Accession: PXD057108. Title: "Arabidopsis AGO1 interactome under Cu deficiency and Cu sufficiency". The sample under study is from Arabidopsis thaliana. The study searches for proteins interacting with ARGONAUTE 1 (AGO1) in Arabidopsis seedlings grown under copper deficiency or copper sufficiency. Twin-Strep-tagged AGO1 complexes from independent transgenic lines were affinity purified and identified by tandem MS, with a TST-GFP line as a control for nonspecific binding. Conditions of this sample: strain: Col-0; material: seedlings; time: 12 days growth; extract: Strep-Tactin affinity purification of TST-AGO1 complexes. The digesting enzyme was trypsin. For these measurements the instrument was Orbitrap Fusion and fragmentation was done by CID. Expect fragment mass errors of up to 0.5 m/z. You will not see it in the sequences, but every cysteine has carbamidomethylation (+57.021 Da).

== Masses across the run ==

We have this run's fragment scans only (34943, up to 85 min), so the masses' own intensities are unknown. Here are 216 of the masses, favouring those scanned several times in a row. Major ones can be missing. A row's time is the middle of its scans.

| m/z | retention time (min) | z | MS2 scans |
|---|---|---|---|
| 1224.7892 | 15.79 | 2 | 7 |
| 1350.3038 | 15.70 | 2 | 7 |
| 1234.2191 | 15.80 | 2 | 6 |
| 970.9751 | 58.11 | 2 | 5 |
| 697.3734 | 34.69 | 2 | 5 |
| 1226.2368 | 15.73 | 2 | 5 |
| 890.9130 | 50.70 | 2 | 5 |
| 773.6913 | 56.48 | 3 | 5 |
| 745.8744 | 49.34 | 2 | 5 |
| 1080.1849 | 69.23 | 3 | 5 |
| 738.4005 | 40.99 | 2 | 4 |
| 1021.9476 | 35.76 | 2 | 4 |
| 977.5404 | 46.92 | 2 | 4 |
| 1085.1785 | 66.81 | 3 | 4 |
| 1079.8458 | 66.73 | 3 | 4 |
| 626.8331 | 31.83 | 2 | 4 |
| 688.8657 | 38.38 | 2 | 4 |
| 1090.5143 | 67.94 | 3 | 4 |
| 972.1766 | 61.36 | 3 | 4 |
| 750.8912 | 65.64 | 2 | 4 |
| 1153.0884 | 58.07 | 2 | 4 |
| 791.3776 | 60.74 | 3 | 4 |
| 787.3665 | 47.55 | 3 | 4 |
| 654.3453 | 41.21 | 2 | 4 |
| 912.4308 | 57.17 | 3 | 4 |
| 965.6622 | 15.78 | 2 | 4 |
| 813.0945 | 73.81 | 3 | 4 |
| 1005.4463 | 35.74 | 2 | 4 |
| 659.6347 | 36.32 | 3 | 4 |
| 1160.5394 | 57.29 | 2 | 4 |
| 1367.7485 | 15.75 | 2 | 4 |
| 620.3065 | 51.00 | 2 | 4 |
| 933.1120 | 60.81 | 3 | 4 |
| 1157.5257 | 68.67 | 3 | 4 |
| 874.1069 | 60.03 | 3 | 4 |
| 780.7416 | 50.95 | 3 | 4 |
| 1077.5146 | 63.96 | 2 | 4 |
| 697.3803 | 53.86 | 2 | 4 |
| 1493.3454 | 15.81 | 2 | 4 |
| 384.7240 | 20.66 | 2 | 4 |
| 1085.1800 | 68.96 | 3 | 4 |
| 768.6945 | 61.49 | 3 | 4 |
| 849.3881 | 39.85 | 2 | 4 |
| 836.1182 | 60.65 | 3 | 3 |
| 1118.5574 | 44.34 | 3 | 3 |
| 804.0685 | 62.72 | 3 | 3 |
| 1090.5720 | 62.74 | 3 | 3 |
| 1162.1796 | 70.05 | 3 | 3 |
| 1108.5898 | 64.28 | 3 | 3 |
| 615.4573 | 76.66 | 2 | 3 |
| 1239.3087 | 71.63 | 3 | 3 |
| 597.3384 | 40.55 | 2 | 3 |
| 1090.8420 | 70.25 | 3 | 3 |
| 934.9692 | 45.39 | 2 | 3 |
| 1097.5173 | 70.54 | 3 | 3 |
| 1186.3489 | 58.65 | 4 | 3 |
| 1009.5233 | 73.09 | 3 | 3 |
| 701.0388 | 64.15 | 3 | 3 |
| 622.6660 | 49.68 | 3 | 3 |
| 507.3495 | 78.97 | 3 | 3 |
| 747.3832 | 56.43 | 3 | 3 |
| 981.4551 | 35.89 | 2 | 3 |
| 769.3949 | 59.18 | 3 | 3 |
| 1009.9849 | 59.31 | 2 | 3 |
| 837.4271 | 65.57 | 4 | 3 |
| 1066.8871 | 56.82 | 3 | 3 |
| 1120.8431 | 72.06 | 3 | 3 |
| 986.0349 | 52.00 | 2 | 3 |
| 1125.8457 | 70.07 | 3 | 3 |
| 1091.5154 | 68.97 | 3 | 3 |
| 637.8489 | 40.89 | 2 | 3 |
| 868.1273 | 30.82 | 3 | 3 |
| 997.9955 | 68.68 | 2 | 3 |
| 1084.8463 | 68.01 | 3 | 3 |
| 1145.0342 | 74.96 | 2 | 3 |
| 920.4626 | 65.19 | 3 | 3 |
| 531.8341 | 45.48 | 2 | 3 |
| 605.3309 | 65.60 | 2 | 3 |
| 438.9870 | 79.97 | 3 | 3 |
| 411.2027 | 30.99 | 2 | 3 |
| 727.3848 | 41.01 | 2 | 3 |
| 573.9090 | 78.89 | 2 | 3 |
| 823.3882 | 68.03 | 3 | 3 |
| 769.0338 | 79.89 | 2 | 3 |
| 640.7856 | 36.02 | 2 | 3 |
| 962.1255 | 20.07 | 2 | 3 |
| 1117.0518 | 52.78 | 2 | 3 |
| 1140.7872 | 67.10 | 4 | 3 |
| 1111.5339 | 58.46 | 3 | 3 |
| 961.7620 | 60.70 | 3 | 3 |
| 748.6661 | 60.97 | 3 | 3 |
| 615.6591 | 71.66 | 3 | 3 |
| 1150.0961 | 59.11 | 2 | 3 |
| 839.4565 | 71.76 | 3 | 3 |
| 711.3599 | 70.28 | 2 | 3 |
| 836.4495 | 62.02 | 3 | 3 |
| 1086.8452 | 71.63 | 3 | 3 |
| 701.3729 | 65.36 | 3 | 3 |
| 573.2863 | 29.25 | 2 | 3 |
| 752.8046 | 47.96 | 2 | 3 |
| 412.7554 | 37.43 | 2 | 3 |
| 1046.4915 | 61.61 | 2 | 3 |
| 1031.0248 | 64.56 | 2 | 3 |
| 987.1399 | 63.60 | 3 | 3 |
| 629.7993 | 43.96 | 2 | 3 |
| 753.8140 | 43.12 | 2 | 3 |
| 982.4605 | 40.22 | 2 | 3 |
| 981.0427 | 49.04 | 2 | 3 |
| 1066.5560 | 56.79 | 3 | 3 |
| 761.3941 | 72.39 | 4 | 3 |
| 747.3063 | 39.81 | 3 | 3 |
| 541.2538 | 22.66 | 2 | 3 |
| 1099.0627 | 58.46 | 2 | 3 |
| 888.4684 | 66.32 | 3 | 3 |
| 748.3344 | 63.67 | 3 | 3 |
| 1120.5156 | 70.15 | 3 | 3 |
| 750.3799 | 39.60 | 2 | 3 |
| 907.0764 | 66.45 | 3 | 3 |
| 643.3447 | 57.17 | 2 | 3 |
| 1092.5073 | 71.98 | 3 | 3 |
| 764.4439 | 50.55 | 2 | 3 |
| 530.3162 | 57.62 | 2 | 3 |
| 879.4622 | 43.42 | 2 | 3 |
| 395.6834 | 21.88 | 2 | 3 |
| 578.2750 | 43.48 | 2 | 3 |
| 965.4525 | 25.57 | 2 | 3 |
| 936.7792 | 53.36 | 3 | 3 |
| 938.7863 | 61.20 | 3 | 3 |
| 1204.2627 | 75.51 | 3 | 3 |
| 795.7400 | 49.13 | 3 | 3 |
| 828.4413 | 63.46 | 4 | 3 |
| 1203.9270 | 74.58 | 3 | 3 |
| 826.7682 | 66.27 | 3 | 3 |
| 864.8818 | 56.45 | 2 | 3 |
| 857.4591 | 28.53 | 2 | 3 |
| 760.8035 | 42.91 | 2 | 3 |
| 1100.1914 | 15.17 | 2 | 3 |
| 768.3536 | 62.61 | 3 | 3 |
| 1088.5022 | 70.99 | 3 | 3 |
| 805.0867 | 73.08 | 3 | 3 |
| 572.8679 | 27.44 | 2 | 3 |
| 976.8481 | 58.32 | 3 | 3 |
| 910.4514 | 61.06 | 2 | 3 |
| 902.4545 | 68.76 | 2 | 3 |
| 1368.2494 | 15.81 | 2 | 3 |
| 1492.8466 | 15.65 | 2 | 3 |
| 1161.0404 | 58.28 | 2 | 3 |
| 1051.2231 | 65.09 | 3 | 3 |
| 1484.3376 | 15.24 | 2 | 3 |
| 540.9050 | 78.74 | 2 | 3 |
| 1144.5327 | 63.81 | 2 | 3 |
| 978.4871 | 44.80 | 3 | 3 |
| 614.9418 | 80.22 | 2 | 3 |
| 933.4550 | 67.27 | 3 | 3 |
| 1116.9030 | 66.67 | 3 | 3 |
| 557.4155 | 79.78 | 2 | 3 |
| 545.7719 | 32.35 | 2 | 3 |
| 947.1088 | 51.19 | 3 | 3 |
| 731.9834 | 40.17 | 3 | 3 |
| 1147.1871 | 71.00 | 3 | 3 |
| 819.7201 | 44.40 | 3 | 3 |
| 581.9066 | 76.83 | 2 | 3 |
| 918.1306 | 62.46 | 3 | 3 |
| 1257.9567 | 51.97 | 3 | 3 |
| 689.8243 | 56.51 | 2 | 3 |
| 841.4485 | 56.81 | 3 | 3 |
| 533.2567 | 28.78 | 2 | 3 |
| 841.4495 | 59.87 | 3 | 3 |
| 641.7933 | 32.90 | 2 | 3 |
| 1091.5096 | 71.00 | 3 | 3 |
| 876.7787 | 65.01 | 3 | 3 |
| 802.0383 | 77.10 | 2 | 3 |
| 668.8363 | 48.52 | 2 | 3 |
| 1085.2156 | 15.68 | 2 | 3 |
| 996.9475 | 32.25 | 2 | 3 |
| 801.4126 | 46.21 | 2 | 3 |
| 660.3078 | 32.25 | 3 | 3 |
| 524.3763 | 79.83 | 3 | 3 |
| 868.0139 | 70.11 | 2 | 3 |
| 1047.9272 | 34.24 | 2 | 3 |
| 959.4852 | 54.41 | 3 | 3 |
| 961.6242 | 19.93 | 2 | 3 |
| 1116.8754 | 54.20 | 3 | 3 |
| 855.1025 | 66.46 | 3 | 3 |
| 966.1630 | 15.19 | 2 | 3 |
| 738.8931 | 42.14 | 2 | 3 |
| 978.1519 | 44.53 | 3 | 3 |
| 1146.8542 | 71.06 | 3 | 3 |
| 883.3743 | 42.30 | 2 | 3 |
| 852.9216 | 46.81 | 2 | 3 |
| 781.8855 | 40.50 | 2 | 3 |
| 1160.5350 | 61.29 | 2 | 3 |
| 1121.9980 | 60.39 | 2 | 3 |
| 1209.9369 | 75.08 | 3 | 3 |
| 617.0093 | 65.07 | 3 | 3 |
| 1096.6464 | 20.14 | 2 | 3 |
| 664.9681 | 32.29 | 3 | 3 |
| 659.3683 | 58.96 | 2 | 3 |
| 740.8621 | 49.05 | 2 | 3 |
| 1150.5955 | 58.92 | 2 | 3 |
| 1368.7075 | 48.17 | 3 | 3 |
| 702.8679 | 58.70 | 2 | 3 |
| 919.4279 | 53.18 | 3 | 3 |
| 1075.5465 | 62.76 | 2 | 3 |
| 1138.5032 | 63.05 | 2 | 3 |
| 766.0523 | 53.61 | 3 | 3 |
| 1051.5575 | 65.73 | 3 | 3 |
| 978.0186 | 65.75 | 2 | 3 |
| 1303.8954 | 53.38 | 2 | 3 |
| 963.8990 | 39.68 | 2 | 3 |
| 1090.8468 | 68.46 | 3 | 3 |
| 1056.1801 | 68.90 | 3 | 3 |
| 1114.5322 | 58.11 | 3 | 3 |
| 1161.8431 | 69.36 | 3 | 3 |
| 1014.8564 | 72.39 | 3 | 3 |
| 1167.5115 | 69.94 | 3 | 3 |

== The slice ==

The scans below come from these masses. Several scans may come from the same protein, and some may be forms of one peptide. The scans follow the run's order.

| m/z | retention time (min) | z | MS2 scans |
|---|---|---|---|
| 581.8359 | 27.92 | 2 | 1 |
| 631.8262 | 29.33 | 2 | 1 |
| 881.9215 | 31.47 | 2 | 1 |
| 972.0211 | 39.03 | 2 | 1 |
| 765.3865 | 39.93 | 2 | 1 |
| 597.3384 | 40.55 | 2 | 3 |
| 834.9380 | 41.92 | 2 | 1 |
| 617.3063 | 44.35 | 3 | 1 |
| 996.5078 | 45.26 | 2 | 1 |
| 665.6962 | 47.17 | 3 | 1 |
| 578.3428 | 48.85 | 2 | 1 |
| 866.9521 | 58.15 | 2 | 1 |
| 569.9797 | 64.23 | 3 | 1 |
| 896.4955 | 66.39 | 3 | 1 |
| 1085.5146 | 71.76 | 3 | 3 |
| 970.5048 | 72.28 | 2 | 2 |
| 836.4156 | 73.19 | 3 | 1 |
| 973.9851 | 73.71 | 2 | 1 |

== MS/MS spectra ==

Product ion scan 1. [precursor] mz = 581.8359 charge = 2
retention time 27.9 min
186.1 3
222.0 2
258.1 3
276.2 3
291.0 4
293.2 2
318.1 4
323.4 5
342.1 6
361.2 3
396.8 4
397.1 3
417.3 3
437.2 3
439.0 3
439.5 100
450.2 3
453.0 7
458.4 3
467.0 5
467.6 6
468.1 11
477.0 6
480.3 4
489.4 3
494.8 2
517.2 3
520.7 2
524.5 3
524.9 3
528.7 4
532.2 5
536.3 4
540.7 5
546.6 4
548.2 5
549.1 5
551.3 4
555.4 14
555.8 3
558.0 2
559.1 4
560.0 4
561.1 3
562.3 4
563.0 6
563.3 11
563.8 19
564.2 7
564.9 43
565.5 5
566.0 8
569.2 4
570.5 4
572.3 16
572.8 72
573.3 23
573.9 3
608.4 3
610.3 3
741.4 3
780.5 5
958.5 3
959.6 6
Candidates, best first:
1) VGEPPKPPVSR | secure
Protein: NIG (AXX17_At4g15140, A0A178V2M7)
Annotation: 361.2 [y(3)] | 458.4 [y(4)] | 555.4 [y(5)] | 780.5 [y(7)] | 439.5 [y(8)++] | 480.3 [b(5)] | 608.4 [b(6)] | 258.1 [a(3)] | 572.8 [p-H2O++]

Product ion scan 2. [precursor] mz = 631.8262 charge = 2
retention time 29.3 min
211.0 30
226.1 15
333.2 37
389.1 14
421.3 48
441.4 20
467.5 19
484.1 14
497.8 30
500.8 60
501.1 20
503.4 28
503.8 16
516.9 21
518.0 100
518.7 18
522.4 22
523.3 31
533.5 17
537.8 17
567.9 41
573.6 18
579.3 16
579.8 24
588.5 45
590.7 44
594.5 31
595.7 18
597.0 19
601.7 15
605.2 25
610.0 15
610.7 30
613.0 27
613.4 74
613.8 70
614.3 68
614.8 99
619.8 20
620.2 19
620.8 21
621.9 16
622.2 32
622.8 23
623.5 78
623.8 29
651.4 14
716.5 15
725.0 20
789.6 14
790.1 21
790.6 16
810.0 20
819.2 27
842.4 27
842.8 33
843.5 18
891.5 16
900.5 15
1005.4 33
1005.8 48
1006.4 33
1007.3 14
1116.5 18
Candidates, best first:
1) KEPEQETFVR | secure
Protein: AMP deaminase (AMPD, O80452)
Annotation: 421.3 [y(3)] | 522.4 [y(4)] | 651.4 [y(5)] | 1005.8 [y(8)] | 503.4 [y(8)++] | 567.9 [y(9)++] | 842.8 [b(7)] | 594.5 [b(5)-H2O]

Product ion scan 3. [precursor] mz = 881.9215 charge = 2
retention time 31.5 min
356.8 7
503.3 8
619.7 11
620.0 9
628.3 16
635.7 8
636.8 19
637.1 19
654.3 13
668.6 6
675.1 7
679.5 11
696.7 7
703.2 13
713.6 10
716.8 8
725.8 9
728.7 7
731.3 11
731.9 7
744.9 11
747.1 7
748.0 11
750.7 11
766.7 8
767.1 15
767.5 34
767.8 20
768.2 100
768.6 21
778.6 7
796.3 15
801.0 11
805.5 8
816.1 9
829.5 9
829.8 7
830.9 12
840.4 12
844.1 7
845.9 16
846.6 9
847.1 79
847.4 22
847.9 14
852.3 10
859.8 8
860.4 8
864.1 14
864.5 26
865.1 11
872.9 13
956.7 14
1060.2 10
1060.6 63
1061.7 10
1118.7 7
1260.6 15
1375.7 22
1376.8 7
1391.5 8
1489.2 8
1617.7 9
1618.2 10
Candidates, best first:
1) ATEVMRQEDAEDLQK | secure
Protein: Signal recognition particle subunit SRP54, chloroplastic (FFC, P37107)
Annotation: 503.3 [y(4)] | 703.2 [y(6)] | 846.6 [y(14)++] | 1060.6 [b(9)] | 1260.6 [b(11)] | 1375.7 [b(12)] | 872.9 [p-H2O++] | 1061.7 [b(9) isotope] | 1376.8 [b(12) isotope]

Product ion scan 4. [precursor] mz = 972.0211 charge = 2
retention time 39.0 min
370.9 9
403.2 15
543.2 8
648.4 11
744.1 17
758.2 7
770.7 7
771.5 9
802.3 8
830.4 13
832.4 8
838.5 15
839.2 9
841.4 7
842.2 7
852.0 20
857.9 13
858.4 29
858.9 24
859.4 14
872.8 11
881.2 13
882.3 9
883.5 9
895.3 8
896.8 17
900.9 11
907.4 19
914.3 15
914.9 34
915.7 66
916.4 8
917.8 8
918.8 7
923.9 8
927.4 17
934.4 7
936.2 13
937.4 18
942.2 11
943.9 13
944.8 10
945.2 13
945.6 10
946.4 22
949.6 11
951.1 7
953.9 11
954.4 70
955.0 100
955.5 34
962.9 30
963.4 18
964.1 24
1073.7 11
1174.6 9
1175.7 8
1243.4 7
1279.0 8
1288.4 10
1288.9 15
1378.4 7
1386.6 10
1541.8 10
Candidates, best first:
1) LKGEEVLTKDNIAEPMR | secure
Protein: Signal recognition particle subunit SRP54, chloroplastic (FFC, P37107)
Annotation: 403.2 [y(3)] | 830.4 [y(7)] | 945.2 [y(8)] | 1073.7 [y(9)] | 1174.6 [y(10)] | 1386.6 [y(12)] | 758.2 [y(13)++] | 915.7 [y(16)++] | 927.4 [y(8)-H2O] | 962.9 [p-H2O++] | 1175.7 [y(10) isotope]

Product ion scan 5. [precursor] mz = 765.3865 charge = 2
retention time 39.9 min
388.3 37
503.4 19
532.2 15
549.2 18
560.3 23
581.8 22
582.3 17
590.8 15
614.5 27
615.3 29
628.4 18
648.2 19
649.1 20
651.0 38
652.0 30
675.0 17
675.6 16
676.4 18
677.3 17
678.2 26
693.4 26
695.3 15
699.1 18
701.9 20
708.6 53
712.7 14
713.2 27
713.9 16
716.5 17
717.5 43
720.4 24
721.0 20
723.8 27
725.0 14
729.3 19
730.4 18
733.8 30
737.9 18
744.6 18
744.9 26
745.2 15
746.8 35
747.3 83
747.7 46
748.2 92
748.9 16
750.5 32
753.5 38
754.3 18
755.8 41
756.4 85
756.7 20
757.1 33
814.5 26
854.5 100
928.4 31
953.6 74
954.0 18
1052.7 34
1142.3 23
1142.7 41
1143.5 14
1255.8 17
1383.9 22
Candidates, best first:
1) AYDQVVHDVDLQK | secure
Protein: 1-deoxy-D-xylulose-5-phosphate synthase, chloroplastic (DXS, Q38854)
Annotation: 388.3 [y(3)] | 503.4 [y(4)] | 717.5 [y(6)] | 854.5 [y(7)] | 953.6 [y(8)] | 1052.7 [y(9)] | 590.8 [y(10)++] | 676.4 [b(6)] | 928.4 [b(8)] | 1142.7 [b(10)] | 628.4 [b(11)++] | 560.3 [b(5)-NH3] | 549.2 [a(5)] | 756.4 [p-H2O++] | 1143.5 [b(10) isotope]

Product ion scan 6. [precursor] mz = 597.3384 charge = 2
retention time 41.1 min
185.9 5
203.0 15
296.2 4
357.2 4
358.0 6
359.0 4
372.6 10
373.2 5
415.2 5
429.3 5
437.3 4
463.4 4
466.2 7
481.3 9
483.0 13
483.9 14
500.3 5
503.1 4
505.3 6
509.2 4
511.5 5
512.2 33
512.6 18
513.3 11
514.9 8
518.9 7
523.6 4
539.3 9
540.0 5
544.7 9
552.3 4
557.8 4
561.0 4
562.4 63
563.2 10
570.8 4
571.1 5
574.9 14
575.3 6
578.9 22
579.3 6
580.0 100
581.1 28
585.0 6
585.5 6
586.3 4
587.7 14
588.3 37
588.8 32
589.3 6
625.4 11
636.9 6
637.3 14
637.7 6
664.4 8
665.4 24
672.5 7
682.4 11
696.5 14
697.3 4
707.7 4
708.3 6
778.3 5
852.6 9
Candidates, best first:
1) GNGIGVALPPGNK | secure
Protein: 1-deoxy-D-xylulose-5-phosphate synthase, chloroplastic (DXS, Q38854)
Annotation: 625.4 [y(6)] | 696.5 [y(7)] | 852.6 [y(9)] | 682.4 [b(8)] | 481.3 [b(6)-NH3] | 552.3 [b(7)-NH3] | 664.4 [b(8)-H2O] | 665.4 [b(8)-NH3] | 512.2 [y(11)++ or y(5)] | 588.3 [p-H2O++] | 697.3 [y(7) isotope]

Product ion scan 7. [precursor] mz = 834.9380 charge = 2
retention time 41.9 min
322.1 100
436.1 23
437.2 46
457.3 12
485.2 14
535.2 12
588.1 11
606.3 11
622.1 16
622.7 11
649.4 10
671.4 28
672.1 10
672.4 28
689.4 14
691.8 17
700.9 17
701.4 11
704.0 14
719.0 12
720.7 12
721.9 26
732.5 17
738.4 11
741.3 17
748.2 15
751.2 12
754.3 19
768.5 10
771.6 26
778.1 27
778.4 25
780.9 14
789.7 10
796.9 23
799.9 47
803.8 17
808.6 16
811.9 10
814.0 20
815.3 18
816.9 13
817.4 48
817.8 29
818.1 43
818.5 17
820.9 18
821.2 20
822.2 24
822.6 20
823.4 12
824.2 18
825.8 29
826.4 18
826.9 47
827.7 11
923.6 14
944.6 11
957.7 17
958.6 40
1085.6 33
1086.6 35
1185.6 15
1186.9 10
Candidates, best first:
1) ILEEVKNGDYVAYR | probable
Protein: Phosphoribosylformylglycinamidine cyclo-ligase, chloroplastic (PUR5, Q05728)
Annotation: 671.4 [y(5)] | 957.7 [y(8)] | 1085.6 [y(9)] | 778.4 [y(13)++] | 485.2 [b(4)] | 808.6 [b(7)-H2O] | 457.3 [a(4)] | 826.9 [p-NH3++]

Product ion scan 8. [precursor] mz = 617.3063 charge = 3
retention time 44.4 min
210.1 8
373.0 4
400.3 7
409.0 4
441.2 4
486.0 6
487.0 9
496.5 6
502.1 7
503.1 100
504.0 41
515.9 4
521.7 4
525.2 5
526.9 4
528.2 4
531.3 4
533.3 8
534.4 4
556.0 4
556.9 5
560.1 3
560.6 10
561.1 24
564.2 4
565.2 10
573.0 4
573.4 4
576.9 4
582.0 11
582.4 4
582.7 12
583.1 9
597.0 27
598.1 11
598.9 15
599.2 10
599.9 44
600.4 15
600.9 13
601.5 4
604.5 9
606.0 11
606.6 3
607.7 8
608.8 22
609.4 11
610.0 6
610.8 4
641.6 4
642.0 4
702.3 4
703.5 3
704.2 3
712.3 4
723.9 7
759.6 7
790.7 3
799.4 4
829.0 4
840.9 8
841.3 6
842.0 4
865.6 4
Candidates, best first: no reliable match

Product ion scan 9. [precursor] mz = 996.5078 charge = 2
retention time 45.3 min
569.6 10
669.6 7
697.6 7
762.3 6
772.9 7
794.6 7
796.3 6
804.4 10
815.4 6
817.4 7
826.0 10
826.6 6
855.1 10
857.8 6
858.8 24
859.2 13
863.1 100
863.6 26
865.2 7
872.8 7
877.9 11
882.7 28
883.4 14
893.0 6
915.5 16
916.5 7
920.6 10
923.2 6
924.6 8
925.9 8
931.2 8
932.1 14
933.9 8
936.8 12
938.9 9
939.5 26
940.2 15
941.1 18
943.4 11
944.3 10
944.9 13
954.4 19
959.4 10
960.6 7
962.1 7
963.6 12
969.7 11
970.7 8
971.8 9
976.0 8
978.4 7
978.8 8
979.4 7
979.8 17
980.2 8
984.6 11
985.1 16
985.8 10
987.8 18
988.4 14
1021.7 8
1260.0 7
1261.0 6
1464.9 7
Candidates, best first:
1) SGTSLSSLMSTNEKPPEVK | probable
Protein: NIG (AXX17_At4g15140, A0A178V2M7)
Annotation: 569.6 [y(5)] | 697.6 [y(6)] | 826.6 [y(7)] | 924.6 [y(17)++] | 987.8 [p-H2O++]

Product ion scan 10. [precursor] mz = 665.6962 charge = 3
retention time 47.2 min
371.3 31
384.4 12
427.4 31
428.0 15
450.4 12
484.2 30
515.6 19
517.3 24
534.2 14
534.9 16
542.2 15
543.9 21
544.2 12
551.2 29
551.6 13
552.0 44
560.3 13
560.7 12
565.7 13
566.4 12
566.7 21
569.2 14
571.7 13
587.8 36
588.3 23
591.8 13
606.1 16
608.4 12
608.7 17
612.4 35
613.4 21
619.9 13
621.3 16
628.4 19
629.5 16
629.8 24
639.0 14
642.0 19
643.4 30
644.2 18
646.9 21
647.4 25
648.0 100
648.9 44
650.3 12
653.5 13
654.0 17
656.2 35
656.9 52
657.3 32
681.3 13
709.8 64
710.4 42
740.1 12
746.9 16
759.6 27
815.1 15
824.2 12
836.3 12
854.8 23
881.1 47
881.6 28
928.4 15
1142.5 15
Compared with scan 5, the neutral mass is about 465.31 Da heavier. The peaks in common include scan 5's b(8), b(10) and b(11)++.
Candidates, best first:
1) AYDQVVHDVDLQKLPVR | secure
Protein: 1-deoxy-D-xylulose-5-phosphate synthase, chloroplastic (DXS, Q38854)
Annotation: 371.3 [y(3)] | 484.2 [y(4)] | 612.4 [y(5)] | 427.4 [y(7)++] | 534.2 [y(9)++] | 591.8 [y(10)++] | 709.8 [y(12)++] | 759.6 [y(13)++] | 881.1 [y(15)++] | 587.8 [y(15)+++] | 928.4 [b(8)] | 1142.5 [b(10)] | 571.7 [b(10)++] | 628.4 [b(11)++] | 560.3 [b(5)-NH3]

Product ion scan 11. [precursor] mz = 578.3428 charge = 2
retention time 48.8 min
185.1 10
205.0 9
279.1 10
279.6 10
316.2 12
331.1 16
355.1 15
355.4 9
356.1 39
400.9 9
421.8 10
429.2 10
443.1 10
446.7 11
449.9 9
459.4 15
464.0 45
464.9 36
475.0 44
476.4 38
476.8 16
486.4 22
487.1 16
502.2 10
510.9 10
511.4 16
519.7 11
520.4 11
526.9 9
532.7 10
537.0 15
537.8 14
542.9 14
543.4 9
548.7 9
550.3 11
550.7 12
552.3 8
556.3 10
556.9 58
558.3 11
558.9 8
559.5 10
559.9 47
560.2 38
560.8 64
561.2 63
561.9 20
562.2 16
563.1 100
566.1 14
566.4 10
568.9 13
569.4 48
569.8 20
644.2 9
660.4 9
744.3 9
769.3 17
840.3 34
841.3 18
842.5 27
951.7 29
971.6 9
Candidates, best first:
1) ALEPLRATVSV | secure
Protein: Bifunctional aspartate aminotransferase and glutamate/aspartate-prephenate aminotransferase (PAT, Q9SIE1)
Annotation: 205.0 [y(2)] | 476.4 [y(5)] | 842.5 [y(8)] | 421.8 [y(8)++] | 971.6 [y(9)] | 486.4 [y(9)++] | 542.9 [y(10)++] | 185.1 [b(2)] | 951.7 [b(9)] | 569.4 [p-H2O++]

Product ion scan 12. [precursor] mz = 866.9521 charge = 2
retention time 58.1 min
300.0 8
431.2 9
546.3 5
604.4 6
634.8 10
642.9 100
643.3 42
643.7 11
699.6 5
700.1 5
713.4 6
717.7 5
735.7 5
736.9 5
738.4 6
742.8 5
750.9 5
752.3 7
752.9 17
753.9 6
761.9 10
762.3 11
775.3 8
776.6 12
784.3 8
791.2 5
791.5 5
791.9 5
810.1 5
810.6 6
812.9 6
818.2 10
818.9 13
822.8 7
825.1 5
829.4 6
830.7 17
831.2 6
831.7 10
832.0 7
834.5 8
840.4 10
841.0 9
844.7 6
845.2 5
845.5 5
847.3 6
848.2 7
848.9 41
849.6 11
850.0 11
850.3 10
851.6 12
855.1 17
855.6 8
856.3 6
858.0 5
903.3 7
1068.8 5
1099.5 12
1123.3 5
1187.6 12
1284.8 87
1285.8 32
Candidates, best first:
1) FTSLPPLFENSPNAAK | probable
Protein: 26S proteasome non-ATPase regulatory subunit 8 homolog A (RPN12A, Q9SGW3)
Annotation: 830.7 [y(8)] | 1187.6 [y(11)] | 1284.8 [y(12)] | 642.9 [y(12)++] | 699.6 [y(13)++] | 546.3 [b(5)] | 643.3 [b(6)] | 431.2 [b(4)-H2O] | 738.4 [b(7)-H2O] | 858.0 [p-H2O++] | 1285.8 [y(12) isotope]

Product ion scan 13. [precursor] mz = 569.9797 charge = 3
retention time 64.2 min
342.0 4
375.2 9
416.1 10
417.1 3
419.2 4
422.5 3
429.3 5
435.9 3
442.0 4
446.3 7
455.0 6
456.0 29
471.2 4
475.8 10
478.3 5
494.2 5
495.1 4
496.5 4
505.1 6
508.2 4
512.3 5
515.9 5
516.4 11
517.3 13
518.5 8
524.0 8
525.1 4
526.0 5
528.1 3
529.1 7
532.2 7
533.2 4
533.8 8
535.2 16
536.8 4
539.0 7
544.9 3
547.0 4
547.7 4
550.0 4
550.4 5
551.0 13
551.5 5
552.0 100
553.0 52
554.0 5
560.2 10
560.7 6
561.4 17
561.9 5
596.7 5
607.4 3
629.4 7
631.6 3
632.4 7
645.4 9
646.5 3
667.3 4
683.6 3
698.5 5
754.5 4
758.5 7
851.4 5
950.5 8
Candidates, best first:
1) ISYATSLDVLQAAVEK | probable
Protein: Bifunctional aspartate aminotransferase and glutamate/aspartate-prephenate aminotransferase (PAT, Q9SIE1)
Annotation: 375.2 [y(3)] | 446.3 [y(4)] | 517.3 [y(5)] | 645.4 [y(6)] | 758.5 [y(7)] | 754.5 [y(14)++] | 851.4 [b(8)] | 950.5 [b(9)] | 475.8 [b(9)++] | 646.5 [y(6) isotope]

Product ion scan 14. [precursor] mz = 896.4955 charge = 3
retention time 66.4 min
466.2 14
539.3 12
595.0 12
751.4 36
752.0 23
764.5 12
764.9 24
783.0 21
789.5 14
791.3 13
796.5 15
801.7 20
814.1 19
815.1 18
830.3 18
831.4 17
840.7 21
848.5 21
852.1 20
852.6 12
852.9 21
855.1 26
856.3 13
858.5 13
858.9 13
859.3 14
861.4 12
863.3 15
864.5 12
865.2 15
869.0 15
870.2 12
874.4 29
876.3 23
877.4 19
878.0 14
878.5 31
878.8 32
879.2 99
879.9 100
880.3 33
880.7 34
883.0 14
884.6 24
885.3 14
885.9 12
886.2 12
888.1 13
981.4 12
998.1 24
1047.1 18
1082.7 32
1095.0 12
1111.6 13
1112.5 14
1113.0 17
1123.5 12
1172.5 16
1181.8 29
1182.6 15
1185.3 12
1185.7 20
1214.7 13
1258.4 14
Candidates, best first:
1) NLVVVSSPDLTKEVLLTQGVEFGSR | probable
Protein: Trans-cinnamate 4-monooxygenase (CYP73A5, P92994)
Annotation: 466.2 [y(4)] | 751.4 [y(7)] | 879.2 [y(8)] | 796.5 [b(8)] | 1047.1 [b(20)++] | 1111.6 [b(21)++] | 1185.3 [b(22)++] | 861.4 [y(8)-H2O]

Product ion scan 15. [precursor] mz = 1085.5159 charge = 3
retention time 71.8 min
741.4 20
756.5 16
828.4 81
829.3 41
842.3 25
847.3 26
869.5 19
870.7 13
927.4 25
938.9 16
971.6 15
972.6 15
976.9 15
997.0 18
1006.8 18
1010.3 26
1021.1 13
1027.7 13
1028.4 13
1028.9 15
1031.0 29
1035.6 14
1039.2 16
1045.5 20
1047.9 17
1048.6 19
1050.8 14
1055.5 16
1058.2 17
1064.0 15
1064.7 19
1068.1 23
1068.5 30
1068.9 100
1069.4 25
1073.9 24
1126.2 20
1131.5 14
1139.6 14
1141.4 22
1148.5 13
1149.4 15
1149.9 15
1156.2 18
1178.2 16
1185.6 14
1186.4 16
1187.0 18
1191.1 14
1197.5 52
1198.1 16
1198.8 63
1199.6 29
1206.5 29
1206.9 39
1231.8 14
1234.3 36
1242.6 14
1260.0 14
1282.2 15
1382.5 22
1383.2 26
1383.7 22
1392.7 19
Candidates, best first:
1) IEDAIDQAIEWLDGNQLAEADEFEDKM[Oxidation]K isolated at M+2 | outside chance
Protein: Heat shock 70 kDa protein 4 (HSP70-4, Q9LHA8), if the peptide is right
Annotation: 1198.8 [y(20)++] | 1234.3 [y(21)++] | 1156.2 [b(21)++] | 842.3 [y(14)++ or b(15)++]

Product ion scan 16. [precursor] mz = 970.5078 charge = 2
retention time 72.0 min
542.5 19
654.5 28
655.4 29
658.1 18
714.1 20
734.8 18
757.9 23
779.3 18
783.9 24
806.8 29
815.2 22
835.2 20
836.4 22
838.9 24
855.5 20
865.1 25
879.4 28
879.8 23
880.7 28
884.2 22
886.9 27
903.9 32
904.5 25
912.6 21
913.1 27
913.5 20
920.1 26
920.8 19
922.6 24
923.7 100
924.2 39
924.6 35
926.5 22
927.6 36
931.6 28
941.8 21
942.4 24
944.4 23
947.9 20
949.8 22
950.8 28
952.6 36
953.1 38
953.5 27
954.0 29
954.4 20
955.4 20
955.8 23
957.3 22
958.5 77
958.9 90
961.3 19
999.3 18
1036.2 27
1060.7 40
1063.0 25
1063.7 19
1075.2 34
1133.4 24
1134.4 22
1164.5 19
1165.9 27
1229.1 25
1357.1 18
Candidates, best first:
1) [Gln->pyro-Glu]-QSSLGEFSQLLISEYKK | uncertain
Protein: GDSL esterase/lipase At4g28780 (At4g28780, Q9SVU5), if the peptide is right
Annotation: 654.5 [y(5)] | 880.7 [y(7)] | 1060.7 [b(10)]

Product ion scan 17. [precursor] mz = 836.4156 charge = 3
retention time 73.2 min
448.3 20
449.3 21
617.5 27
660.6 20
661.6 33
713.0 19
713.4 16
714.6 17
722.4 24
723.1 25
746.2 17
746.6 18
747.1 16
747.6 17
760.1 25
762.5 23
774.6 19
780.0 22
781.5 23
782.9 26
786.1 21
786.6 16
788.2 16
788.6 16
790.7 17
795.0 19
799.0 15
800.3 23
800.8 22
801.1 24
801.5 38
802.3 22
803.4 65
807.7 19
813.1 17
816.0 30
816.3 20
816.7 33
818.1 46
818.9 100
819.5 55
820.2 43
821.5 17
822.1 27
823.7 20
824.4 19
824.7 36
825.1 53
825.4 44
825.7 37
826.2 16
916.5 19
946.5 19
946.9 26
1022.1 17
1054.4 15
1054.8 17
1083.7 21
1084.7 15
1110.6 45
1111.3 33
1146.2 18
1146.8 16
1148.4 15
Candidates, best first:
1) AFFVFGDSLVDSGNNNYLVTTAR | probable
Protein: GDSL esterase/lipase At4g28780 (At4g28780, Q9SVU5) (or a close relative)
Annotation: 448.3 [y(4)] | 713.0 [y(13)++] | 762.5 [y(14)++] | 818.9 [y(15)++] | 1022.1 [y(19)++] | 1083.7 [b(10)] | 786.1 [b(15)++] | 1084.7 [b(10) isotope]

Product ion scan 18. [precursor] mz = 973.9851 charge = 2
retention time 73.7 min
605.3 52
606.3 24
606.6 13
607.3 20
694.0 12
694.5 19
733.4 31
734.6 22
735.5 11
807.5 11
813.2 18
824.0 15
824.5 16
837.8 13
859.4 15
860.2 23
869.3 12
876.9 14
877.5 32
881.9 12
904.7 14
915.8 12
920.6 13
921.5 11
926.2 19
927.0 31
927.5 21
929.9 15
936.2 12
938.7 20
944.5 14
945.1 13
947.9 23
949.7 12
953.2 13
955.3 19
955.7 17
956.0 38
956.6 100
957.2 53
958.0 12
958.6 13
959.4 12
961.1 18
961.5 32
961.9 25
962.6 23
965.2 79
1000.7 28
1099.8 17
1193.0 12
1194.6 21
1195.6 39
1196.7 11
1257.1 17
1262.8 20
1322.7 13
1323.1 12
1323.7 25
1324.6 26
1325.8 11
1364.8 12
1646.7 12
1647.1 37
Candidates, best first:
1) QTAPDATYVYFMDLLAK | uncertain
Protein: 26S proteasome non-ATPase regulatory subunit 8 homolog A (RPN12A, Q9SGW3), if the peptide is right
Annotation: 837.8 [y(7)] | 1000.7 [y(8)] | 1099.8 [y(9)] | 1262.8 [y(10)] | 1647.1 [y(14)] | 824.0 [y(14)++] | 965.2 [p-H2O++]

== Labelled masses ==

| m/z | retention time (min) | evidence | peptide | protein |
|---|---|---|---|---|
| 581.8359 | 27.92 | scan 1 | VGEPPKPPVSR | NIG (A0A178V2M7) |
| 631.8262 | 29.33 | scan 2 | KEPEQETFVR | AMPD |
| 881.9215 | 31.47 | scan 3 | ATEVMRQEDAEDLQK | FFC |
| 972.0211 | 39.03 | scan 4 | LKGEEVLTKDNIAEPMR | FFC |
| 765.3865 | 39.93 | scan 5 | AYDQVVHDVDLQK | DXS |
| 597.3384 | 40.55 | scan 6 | GNGIGVALPPGNK | DXS |
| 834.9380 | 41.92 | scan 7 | ILEEVKNGDYVAYR | PUR5 |
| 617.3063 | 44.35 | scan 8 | no label | - |
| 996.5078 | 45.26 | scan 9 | SGTSLSSLMSTNEKPPEVK | NIG (A0A178V2M7) |
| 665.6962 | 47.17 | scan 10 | AYDQVVHDVDLQKLPVR | DXS |
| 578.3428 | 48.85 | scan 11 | ALEPLRATVSV | PAT |
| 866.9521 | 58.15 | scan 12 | FTSLPPLFENSPNAAK | RPN12A |
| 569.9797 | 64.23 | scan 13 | ISYATSLDVLQAAVEK | PAT |
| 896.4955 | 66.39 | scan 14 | NLVVVSSPDLTKEVLLTQGVEFGSR | CYP73A5 |
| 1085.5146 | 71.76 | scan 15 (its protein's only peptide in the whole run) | IEDAIDQAIEWLDGNQLAEADEFEDKM[Oxidation]K isolated at M+2 (only a guess) | HSP70-4, if the peptide is right (rests on one peptide) |
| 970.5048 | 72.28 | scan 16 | [Gln->pyro-Glu]-QSSLGEFSQLLISEYKK (uncertain) | At4g28780, if the peptide is right |
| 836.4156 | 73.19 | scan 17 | AFFVFGDSLVDSGNNNYLVTTAR | At4g28780 (or a close relative) |
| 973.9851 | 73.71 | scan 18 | QTAPDATYVYFMDLLAK (only a guess) | RPN12A, if the peptide is right |

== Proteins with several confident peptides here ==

- Scans 1 and 9: 2 peptides of NIG (AXX17_At4g15140, A0A178V2M7). These scans cover residues 239-249 and 259-277 of its 602 residues.
- Scans 3 and 4: 2 peptides of Signal recognition particle subunit SRP54, chloroplastic (FFC, P37107). These scans cover residues 92-108 and 382-396 of its 564 residues.
- Scans 5, 6 and 10: 3 peptides of 1-deoxy-D-xylulose-5-phosphate synthase, chloroplastic (DXS, Q38854). These scans cover residues 479-495 and 559-571 of its 717 residues.
- Scans 11 and 13: 2 peptides of Bifunctional aspartate aminotransferase and glutamate/aspartate-prephenate aminotransferase (PAT, Q9SIE1). These scans cover residues 446-461 and 465-475 of its 475 residues.